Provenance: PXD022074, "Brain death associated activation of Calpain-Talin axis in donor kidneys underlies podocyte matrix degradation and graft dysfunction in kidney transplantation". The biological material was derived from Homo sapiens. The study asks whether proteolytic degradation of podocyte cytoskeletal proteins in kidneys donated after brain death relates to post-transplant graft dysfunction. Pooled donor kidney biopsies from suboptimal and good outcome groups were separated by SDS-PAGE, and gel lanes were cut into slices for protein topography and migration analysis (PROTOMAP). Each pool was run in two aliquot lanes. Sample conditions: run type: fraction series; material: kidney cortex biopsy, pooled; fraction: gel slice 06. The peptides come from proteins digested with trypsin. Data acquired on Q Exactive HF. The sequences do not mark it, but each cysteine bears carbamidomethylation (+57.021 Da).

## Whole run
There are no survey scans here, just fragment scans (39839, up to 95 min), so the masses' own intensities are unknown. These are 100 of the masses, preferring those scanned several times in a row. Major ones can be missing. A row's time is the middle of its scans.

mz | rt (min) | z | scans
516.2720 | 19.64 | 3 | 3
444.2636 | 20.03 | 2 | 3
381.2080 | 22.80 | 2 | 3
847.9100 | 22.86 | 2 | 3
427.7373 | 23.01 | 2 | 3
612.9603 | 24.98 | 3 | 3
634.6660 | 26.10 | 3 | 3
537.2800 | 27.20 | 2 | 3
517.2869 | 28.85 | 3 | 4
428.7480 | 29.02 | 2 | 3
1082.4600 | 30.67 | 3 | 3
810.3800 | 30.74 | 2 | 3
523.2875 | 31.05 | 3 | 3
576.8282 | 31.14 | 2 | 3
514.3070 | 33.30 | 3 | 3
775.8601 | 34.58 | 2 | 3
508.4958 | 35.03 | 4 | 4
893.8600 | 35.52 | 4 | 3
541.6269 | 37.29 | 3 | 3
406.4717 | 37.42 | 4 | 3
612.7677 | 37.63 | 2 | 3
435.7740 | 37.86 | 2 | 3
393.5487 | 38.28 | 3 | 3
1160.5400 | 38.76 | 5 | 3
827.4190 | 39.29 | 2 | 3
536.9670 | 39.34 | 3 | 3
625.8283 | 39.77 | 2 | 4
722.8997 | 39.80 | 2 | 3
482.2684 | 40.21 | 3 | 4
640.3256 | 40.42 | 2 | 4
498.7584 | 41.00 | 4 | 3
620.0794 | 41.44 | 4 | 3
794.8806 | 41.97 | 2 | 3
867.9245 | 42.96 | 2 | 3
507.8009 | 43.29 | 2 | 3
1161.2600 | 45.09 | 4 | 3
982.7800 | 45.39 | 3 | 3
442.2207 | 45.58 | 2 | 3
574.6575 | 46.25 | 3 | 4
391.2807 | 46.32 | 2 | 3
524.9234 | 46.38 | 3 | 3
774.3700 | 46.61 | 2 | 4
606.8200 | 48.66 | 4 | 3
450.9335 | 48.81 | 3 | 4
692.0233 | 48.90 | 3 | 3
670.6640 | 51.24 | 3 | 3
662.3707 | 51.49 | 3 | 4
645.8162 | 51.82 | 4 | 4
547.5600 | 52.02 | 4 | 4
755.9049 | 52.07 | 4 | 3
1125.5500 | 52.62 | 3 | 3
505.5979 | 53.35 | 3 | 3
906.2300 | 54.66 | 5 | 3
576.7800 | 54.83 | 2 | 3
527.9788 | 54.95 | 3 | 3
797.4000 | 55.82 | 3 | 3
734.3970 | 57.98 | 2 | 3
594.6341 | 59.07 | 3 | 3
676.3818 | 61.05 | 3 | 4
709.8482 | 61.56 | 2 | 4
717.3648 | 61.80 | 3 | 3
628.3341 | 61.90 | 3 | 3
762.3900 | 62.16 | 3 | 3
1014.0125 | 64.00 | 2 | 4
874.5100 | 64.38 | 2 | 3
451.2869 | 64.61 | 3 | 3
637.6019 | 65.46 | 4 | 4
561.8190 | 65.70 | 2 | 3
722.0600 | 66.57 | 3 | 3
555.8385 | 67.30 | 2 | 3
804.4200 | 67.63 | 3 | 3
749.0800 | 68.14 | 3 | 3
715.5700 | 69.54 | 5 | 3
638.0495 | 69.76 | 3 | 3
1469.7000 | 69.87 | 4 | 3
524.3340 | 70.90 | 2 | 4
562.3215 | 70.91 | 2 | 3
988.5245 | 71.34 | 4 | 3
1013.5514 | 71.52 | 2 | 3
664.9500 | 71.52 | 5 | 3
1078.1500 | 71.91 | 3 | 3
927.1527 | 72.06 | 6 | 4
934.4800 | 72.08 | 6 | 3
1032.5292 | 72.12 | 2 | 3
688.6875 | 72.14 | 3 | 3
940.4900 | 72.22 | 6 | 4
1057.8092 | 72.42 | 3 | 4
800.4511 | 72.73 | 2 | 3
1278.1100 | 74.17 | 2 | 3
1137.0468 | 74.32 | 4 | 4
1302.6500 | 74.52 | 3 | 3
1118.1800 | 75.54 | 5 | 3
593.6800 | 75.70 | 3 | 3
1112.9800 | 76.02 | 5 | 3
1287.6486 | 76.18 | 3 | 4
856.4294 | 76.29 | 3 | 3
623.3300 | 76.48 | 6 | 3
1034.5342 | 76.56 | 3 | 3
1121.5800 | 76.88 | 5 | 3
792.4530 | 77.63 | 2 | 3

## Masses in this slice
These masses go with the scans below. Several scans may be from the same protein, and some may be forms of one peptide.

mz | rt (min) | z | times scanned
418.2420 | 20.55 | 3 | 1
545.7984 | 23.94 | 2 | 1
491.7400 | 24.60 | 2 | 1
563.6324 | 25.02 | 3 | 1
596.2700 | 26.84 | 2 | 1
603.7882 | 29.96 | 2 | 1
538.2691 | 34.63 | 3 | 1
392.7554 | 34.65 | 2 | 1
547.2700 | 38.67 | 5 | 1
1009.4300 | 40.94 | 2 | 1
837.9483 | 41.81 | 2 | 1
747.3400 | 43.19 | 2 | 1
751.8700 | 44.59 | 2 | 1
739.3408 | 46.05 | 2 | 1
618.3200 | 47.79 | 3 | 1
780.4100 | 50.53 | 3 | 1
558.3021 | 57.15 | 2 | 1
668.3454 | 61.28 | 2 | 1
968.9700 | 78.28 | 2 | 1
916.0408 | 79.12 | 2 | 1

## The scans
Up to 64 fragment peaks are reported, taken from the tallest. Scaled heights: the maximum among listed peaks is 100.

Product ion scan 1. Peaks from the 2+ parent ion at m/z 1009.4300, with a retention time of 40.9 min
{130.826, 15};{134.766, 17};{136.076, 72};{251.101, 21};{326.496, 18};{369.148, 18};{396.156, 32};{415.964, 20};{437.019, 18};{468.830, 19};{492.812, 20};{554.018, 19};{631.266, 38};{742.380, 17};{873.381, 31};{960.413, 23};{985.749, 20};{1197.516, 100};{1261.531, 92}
Labelled peaks:
873.381,y7
960.413,y8 +S
1261.531,y11 +PGM[+15.9949]
631.266,y11++
251.101,b2 +YS
1197.516,y11-CH4SO
396.156,b3-H2O
136.076,imm Y
Rank 1: YSYLTEPGM[+15.9949]SPQSPCER (prob. 0.90)
From: Isoform 2 of Ankyrin-3 (ANK3, Q12955-4) (or a close relative)

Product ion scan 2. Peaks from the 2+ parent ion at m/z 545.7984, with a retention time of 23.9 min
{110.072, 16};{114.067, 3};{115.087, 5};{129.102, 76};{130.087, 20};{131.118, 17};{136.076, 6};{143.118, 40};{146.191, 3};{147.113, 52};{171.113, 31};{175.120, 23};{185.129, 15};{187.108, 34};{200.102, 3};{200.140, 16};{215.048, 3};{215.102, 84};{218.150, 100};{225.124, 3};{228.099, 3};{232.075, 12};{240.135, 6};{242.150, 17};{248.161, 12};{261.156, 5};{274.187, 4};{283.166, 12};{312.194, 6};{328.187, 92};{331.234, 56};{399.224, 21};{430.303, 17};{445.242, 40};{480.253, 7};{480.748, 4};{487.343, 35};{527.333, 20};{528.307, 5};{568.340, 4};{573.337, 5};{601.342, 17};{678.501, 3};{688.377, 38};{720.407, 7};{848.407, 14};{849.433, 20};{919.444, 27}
Labelled peaks:
147.113,y1 +K
261.156,y2 +N
445.242,y4 +PS
573.337,y5 +K
720.407,y6 +F
242.150,b2 +IQ
129.102,y1-H2O
130.087,y1-NH3
480.253,y8-H2O++
480.748,y8-NH3++
225.124,b2-NH3
Rank 1: IQEFKPSNK (prob. 0.99)
From: Ubiquitin-like modifier-activating enzyme 6 (UBA6, A0AVT1)

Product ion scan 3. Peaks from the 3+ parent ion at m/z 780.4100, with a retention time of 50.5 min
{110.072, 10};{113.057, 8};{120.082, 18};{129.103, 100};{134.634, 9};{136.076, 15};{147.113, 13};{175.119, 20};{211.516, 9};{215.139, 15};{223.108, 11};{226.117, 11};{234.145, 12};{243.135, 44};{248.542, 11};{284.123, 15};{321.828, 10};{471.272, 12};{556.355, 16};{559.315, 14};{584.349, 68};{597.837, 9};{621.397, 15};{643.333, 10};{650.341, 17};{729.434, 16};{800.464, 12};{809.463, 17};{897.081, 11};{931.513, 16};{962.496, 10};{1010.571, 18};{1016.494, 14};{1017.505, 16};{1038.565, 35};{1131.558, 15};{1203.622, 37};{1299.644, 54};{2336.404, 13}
Labelled peaks:
175.119,y1 +R
559.315,y5
729.434,y7 +GL
800.464,y8 +A
1131.558,y11 +DSE
1299.644,y13 +PA
650.341,y13++
471.272,b5
584.349,b6 +L
809.463,b9 +PGA
1038.565,b12 +AGT
556.355,a6
1010.571,a12
226.117,int(PGA)
284.123,int(PAD)
Rank 1: RSGVALPGAAGTPADSEAGLLEAAR selected as M+2 (prob. 0.90)
From: Inactive phospholipase C-like protein 1 (PLCL1, Q15111)

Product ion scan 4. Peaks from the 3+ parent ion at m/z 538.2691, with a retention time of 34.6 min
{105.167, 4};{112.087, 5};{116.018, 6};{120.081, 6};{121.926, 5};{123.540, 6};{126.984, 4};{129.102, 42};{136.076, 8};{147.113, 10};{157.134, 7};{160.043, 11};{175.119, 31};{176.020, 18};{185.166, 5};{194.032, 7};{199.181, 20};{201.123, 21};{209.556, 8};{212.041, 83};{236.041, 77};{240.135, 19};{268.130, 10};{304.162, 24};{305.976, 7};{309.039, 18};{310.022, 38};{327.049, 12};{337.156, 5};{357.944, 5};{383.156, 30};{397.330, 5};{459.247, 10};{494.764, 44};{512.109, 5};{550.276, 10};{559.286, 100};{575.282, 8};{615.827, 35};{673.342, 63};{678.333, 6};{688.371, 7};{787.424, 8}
Labelled peaks:
175.119,y1 +R
304.162,y2 +E
459.247,y7++
494.764,y8++ +A
559.286,y9++ +E
615.827,y10++ +I
673.342,y11++ +D
268.130,b3 +[-17.0265]-QGV
383.156,b4 +D
550.276,y9-H2O++
240.135,a3
112.087,imm R-NH3
Rank 1: [-17.0265]-QGVDIEAARKEEER (prob. 0.99)
From: Protein phosphatase 1 regulatory subunit 12A (PPP1R12A, O14974)

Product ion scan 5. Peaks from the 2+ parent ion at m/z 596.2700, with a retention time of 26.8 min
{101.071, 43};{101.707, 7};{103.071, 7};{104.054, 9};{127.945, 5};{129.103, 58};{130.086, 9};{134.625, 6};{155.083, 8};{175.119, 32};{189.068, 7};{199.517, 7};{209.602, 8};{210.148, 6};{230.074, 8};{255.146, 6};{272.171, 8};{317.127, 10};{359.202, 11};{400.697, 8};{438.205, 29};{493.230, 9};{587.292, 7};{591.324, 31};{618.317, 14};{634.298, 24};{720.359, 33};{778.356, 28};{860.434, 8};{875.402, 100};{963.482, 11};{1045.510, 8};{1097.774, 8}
Labelled peaks:
175.119,y1 +R
359.202,y3 +PS
634.298,y6 +GSM
778.356,y8 +GS
875.402,y9 +P
438.205,y9++
189.068,b2 +MG
317.127,b3 +Q
493.230,y10-H2O++
155.083,int(PG)
101.071,imm Q
104.054,imm M
Rank 1: MGQPGSGSMPSR (prob. 0.90)
From: Ataxin-2 (ATXN2, Q99700)

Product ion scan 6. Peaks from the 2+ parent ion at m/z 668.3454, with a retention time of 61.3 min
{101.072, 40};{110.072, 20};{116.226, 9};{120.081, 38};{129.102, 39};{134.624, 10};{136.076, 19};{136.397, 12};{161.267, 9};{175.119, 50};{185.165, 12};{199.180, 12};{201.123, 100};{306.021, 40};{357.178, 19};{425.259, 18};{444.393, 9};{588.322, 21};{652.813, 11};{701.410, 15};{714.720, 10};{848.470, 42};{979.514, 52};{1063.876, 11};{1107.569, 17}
Labelled peaks:
175.119,y1 +R
425.259,y3 +HL
588.322,y4 +Y
701.410,y5 +L
848.470,y6 +F
979.514,y7 +M
1107.569,y8 +Q
357.178,b3 +DLQ
201.123,a2
101.072,imm Q
110.072,imm H
120.081,imm F
136.076,imm Y
Rank 1: DLQMFLYHLR (prob. 0.99)
From: Solute carrier family 12 member 7 (SLC12A7, Q9Y666)

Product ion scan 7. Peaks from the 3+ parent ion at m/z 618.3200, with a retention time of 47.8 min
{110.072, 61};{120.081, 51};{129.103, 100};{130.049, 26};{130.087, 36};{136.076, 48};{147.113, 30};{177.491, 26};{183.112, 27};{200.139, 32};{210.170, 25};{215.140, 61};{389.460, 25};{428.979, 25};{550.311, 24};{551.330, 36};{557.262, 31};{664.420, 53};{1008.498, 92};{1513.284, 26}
Labelled peaks: nothing assigned
Rank 1: no peptide assigned

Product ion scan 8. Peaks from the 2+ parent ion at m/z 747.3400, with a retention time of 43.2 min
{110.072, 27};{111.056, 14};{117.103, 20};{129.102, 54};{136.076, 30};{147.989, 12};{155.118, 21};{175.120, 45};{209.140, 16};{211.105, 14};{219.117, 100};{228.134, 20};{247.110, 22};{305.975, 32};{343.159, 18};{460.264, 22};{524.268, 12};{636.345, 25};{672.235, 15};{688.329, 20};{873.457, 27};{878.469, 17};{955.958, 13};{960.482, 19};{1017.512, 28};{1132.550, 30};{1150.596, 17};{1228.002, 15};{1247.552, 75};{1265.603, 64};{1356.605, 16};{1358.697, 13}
Labelled peaks:
175.120,y1 +R
460.264,y3 +VW
873.457,y7
960.482,y8 +S
1017.512,y9 +G
1132.550,y10 +D
1247.552,y11 +D
247.110,b2 +M[+15.9949]V
219.117,a2
228.134,int(VQ)
Rank 1: M[+15.9949]VDDGSGEVQVWR (prob. 0.99)
From: Villin-1 (VIL1, P09327)

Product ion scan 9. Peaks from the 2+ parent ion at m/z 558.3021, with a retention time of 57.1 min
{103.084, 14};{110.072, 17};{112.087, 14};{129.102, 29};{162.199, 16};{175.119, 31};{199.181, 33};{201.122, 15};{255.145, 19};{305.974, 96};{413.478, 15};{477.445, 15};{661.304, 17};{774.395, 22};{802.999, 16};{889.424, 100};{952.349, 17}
Labelled peaks:
175.119,y1 +R
661.304,y5
774.395,y6 +L
889.424,y7 +D
199.181,a2
112.087,imm R-NH3
Rank 1: ILDLEDLER (prob. 0.90)
From: Disheveled-associated activator of morphogenesis 1 (DAAM1, Q9Y4D1)

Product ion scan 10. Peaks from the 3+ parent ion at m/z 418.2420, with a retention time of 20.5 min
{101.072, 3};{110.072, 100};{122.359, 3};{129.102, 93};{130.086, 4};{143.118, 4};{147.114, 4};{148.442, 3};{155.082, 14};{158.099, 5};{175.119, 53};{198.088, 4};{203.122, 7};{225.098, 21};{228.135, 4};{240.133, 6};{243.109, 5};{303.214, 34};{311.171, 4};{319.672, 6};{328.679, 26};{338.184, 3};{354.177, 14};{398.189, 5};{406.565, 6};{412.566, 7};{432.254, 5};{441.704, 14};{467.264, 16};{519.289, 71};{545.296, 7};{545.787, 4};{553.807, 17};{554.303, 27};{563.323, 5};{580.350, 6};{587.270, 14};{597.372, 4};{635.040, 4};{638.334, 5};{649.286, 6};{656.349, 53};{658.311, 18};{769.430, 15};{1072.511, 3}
Labelled peaks:
175.119,y1 +R
303.214,y2 +K
432.254,y3 +E
519.289,y4 +S
656.349,y5 +H
328.679,y5++
769.430,y6 +L
597.372,b5
638.334,y5-H2O
319.672,y5-H2O++
553.807,y9-H2O++
554.303,y9-NH3++
240.133,b2-NH3
354.177,b3-NH3
467.264,b4-NH3
580.350,b5-NH3
412.566,prec-NH3+++
225.098,int(HS)
228.135,int(NL)
243.109,int(QN)
338.184,int(LHS)
101.072,imm Q
110.072,imm H
Rank 1: KQNLLHSEKR (prob. 0.99)
From: Protein phosphatase 1 regulatory subunit 12A (PPP1R12A, O14974)

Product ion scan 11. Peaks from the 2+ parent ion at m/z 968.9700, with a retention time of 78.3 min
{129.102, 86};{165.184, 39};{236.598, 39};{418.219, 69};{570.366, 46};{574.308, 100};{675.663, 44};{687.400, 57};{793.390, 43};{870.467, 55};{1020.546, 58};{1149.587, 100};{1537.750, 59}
Labelled peaks:
418.219,y3 +WGR
574.308,y5 +GV
687.400,y6 +L
1020.546,y9 +SFV
1149.587,y10 +E
1537.750,y13 +CDI
129.102,a2
Rank 1: GVNECDIESFVLGVWGR (prob. 0.90)
From: Tubulointerstitial nephritis antigen-like (TINAGL1, Q9GZM7)

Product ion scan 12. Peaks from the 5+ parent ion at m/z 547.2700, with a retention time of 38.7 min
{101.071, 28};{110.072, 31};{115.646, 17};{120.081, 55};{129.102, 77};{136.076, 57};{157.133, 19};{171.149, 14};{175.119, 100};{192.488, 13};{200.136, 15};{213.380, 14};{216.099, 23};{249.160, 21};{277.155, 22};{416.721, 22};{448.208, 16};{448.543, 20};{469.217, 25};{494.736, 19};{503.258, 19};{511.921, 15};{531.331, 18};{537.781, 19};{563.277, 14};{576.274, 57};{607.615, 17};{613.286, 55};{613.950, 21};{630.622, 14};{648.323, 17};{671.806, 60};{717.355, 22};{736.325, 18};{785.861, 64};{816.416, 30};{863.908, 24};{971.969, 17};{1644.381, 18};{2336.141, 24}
Labelled peaks:
175.119,y1 +R
416.721,y6++
671.806,y10++
448.208,y10+++
736.325,y11++ +E
785.861,y12++ +V
863.908,y14++ +GV
576.274,y14+++
563.277,b5
157.133,a2
216.099,int(TN)
101.071,imm Q
110.072,imm H
136.076,imm Y
448.543,y10+++ M+1
Rank 1: LANYTNLSQGVVEHEEDEESRRR selected as M+1 (prob. 0.80)
From: Solute carrier family 12 member 7 (SLC12A7, Q9Y666), if the peptide is right

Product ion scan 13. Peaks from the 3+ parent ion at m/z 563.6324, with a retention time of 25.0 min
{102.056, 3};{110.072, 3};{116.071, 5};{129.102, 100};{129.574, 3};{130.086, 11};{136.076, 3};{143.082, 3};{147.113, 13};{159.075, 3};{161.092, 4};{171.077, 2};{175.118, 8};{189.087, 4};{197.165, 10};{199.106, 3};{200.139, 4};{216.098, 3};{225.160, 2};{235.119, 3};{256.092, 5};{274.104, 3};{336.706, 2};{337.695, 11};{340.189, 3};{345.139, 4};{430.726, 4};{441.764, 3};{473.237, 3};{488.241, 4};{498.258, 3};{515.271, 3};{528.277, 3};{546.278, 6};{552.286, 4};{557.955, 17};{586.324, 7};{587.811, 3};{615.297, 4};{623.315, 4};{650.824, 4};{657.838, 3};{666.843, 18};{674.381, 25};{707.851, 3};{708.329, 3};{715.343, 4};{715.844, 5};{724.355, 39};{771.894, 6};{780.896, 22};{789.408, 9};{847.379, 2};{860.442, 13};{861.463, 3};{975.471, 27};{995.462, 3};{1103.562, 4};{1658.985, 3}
Labelled peaks:
147.113,y1 +K
515.271,y9++
129.574,b2++ +EK
860.442,b8
430.726,b8++
975.471,b9 +D
488.241,b9++
650.824,b12++ +PDL
771.894,b14++ +IE
129.102,y1-H2O
130.086,y1-NH3
707.851,y13-NH3++
102.056,a1
557.955,prec-NH3+++
Rank 1: EKGMITVTDPDLIEK (prob. 0.85)
From: Ubiquitin-like modifier-activating enzyme 6 (UBA6, A0AVT1)

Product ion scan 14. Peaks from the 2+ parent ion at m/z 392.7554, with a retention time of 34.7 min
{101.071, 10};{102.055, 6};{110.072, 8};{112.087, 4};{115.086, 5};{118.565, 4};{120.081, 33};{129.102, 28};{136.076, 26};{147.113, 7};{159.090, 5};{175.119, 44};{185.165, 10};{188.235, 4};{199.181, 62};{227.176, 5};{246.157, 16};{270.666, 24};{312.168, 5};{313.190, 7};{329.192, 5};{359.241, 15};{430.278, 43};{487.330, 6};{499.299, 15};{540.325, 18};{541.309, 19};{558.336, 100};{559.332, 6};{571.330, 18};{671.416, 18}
Labelled peaks:
175.119,y1 +R
246.157,y2 +A
359.241,y3 +I
430.278,y4 +A
558.336,y5 +Q
671.416,y6 +L
227.176,b2 +LL
541.309,y5-NH3
199.181,a2
313.190,int(LQA)
101.071,imm Q
112.087,imm R-NH3
Rank 1: LLQAIAR (prob. 0.95)
From: Solute carrier family 12 member 7 (SLC12A7, Q9Y666) (or a close relative)

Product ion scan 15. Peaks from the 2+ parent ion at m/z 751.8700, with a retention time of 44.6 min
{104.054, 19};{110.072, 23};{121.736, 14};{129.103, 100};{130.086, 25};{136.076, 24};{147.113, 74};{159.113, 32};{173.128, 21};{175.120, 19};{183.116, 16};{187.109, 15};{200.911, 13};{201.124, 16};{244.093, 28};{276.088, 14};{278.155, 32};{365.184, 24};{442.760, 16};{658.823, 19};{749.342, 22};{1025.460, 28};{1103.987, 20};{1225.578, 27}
Labelled peaks:
147.113,y1 +K
278.155,y2 +M
365.184,y3 +S
658.823,y10++
187.109,b2 +SV
1025.460,b8
1225.578,b10 +LS
129.103,y1-H2O
130.086,y1-NH3
159.113,a2
173.128,int(LS-CO)
201.124,int(LS)
104.054,imm M
136.076,imm Y
Rank 1: SVQYRDFELSMK (prob. 0.90)
From: Inactive phospholipase C-like protein 1 (PLCL1, Q15111)

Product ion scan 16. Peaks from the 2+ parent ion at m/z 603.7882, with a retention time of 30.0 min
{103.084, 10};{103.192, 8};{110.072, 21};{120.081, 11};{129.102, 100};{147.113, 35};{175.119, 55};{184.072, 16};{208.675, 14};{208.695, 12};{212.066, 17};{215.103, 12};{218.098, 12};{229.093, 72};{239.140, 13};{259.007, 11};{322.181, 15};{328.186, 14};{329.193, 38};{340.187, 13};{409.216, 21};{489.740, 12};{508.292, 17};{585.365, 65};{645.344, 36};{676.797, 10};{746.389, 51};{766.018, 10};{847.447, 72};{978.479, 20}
Labelled peaks:
175.119,y1 +R
322.181,y2 +F
409.216,y3 +S
508.292,y4 +V
645.344,y5 +H
746.389,y6 +T
847.447,y7 +T
978.479,y8 +M
489.740,y8++
229.093,b2 +NN
212.066,b2-NH3
110.072,imm H
120.081,imm F
Rank 1: NNMTTHVSFR (prob. 0.99)
From: Inactive phospholipase C-like protein 1 (PLCL1, Q15111)

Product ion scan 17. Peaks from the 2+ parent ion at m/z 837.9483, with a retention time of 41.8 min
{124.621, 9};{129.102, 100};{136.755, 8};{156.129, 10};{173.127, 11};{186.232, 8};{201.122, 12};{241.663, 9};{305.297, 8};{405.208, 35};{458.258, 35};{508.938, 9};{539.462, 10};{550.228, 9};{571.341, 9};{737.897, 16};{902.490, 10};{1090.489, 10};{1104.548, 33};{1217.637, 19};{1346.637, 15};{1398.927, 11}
Labelled peaks:
405.208,y4
902.490,y9
1104.548,y11 +SD
1217.637,y12 +I
201.122,b2 +SL
458.258,b4 +KE
571.341,b5 +I
129.102,y1-H2O
173.127,a2
Rank 1: SLKEISDGDVIISGNK (prob. 0.90)
From: Epidermal growth factor receptor (EGFR, P00533)

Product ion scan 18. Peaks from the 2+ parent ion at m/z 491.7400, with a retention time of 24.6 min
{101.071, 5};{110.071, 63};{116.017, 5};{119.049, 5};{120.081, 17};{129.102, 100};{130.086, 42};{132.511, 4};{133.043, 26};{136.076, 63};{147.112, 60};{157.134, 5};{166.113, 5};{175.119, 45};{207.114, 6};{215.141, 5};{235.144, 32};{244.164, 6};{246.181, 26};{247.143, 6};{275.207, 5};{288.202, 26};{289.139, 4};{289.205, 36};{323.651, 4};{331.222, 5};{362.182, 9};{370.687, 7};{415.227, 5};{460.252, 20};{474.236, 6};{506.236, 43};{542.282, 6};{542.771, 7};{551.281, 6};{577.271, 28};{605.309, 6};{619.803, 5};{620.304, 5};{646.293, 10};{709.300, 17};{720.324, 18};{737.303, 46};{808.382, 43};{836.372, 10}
Labelled peaks:
147.112,y1 +K
246.181,y2 +V
506.236,b4
577.271,b5 +A
289.139,b5++
737.303,b6 +C
836.372,b7 +V
129.102,y1-H2O
130.086,y1-NH3
120.081,imm F
133.043,imm C(cam)
Rank 1: RSFDACVK (prob. 0.60)
From: Solute carrier family 12 member 7 (SLC12A7, Q9Y666), if the peptide is right

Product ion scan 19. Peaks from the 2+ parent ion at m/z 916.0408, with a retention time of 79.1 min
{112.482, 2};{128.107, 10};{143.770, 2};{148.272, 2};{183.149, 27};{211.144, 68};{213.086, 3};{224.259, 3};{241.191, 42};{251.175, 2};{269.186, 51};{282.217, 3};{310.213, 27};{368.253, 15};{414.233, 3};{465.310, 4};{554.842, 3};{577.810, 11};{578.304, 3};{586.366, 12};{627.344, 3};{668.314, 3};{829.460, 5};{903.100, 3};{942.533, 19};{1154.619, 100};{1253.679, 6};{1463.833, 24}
Labelled peaks:
586.366,y5
829.460,y7 +QD
942.533,y8 +L
1154.619,y10 +PD
577.810,y10++
1253.679,y11 +V
627.344,y11++
1463.833,y13 +PL
269.186,b2 +[+42.0106]-LL
368.253,b3 +V
465.310,b4 +P
251.175,b2-H2O
128.107,a1
241.191,a2
183.149,int(PL-CO)
211.144,int(PL)
213.086,int(PD)
310.213,int(LVP)
Rank 1: [+42.0106]-LLVPLVPDLQDVAQLR (prob. 0.80)
From: Extended synaptotagmin-1 (ESYT1, Q9BSJ8), if the peptide is right

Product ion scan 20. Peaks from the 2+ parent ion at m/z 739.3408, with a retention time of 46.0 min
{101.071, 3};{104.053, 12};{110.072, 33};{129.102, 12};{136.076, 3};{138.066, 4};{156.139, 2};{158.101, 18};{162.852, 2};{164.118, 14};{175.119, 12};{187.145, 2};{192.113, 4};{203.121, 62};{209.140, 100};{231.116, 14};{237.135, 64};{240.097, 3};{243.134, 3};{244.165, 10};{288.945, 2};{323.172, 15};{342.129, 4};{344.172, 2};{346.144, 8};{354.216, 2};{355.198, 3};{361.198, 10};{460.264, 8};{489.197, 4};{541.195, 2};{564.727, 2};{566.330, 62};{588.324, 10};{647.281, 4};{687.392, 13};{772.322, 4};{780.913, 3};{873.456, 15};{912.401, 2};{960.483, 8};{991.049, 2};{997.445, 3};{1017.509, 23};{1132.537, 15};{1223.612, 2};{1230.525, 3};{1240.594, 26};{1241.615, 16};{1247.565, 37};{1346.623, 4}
Against scan 8, this peptide measures about 16.00 Da lighter. Shared peaks include that scan's y1, y3, y7, y8, y9, y10 and y11. Shifted by that mass: that scan's b2 to 231.116.
Labelled peaks:
175.119,y1 +R
361.198,y2 +W
460.264,y3 +V
588.324,y4 +Q
687.392,y5 +V
873.456,y7 +GE
960.483,y8 +S
1017.509,y9 +G
1132.537,y10 +D
1247.565,y11 +D
1346.623,y12 +V
231.116,b2 +MV
346.144,b3 +D
344.172,y2-NH3
1230.525,y11-NH3
203.121,a2
101.071,imm Q
104.053,imm M
Rank 1: MVDDGSGEVQVWR (prob. 0.99)
From: Villin-1 (VIL1, P09327)

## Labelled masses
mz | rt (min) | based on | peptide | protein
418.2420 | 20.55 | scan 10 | KQNLLHSEKR | PPP1R12A
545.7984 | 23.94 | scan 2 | IQEFKPSNK | UBA6
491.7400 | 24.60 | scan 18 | RSFDACVK (uncertain) | SLC12A7, if the peptide is right
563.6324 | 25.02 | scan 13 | EKGMITVTDPDLIEK | UBA6
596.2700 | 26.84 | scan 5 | MGQPGSGSMPSR | ATXN2
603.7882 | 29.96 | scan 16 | NNMTTHVSFR | PLCL1
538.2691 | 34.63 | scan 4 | [-17.0265]-QGVDIEAARKEEER | PPP1R12A
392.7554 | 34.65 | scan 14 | LLQAIAR | SLC12A7 (or a close relative)
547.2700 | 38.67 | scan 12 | LANYTNLSQGVVEHEEDEESRRR selected as M+1 (uncertain) | SLC12A7, if the peptide is right
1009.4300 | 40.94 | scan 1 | YSYLTEPGM[+15.9949]SPQSPCER | ANK3 (or a close relative)
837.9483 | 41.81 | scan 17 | SLKEISDGDVIISGNK | EGFR
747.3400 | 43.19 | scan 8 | M[+15.9949]VDDGSGEVQVWR | VIL1
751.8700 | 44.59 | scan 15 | SVQYRDFELSMK | PLCL1
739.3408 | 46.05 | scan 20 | MVDDGSGEVQVWR | VIL1
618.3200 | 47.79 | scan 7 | not assigned | -
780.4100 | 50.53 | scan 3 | RSGVALPGAAGTPADSEAGLLEAAR selected as M+2 | PLCL1
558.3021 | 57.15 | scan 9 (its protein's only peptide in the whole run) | ILDLEDLER | DAAM1 (rests on one peptide)
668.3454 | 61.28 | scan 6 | DLQMFLYHLR | SLC12A7
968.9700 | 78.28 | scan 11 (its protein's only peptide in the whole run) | GVNECDIESFVLGVWGR | TINAGL1 (rests on one peptide)
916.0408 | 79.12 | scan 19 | [+42.0106]-LLVPLVPDLQDVAQLR (uncertain) | ESYT1, if the peptide is right

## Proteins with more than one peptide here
- Scans 2 and 13: 2 peptides of Ubiquitin-like modifier-activating enzyme 6 (UBA6, A0AVT1). These scans cover residues 489-503 and 792-800 of its 1052 residues.
- Scans 3, 15 and 16: 3 peptides of Inactive phospholipase C-like protein 1 (PLCL1, Q15111). These scans cover residues 46-70, 460-469 and 594-605 of its 1095 residues.
- Scans 4 and 10: 2 peptides of Protein phosphatase 1 regulatory subunit 12A (PPP1R12A, O14974). These scans cover residues 162-175 and 286-295 of its 1030 residues.
- Scans 6 and 14: 2 peptides of Solute carrier family 12 member 7 (SLC12A7, Q9Y666). These scans cover residues 529-535 and 894-903 of its 1083 residues. 1 of the peptides could also come from a close relative. Scans 12 and 18 may belong here too.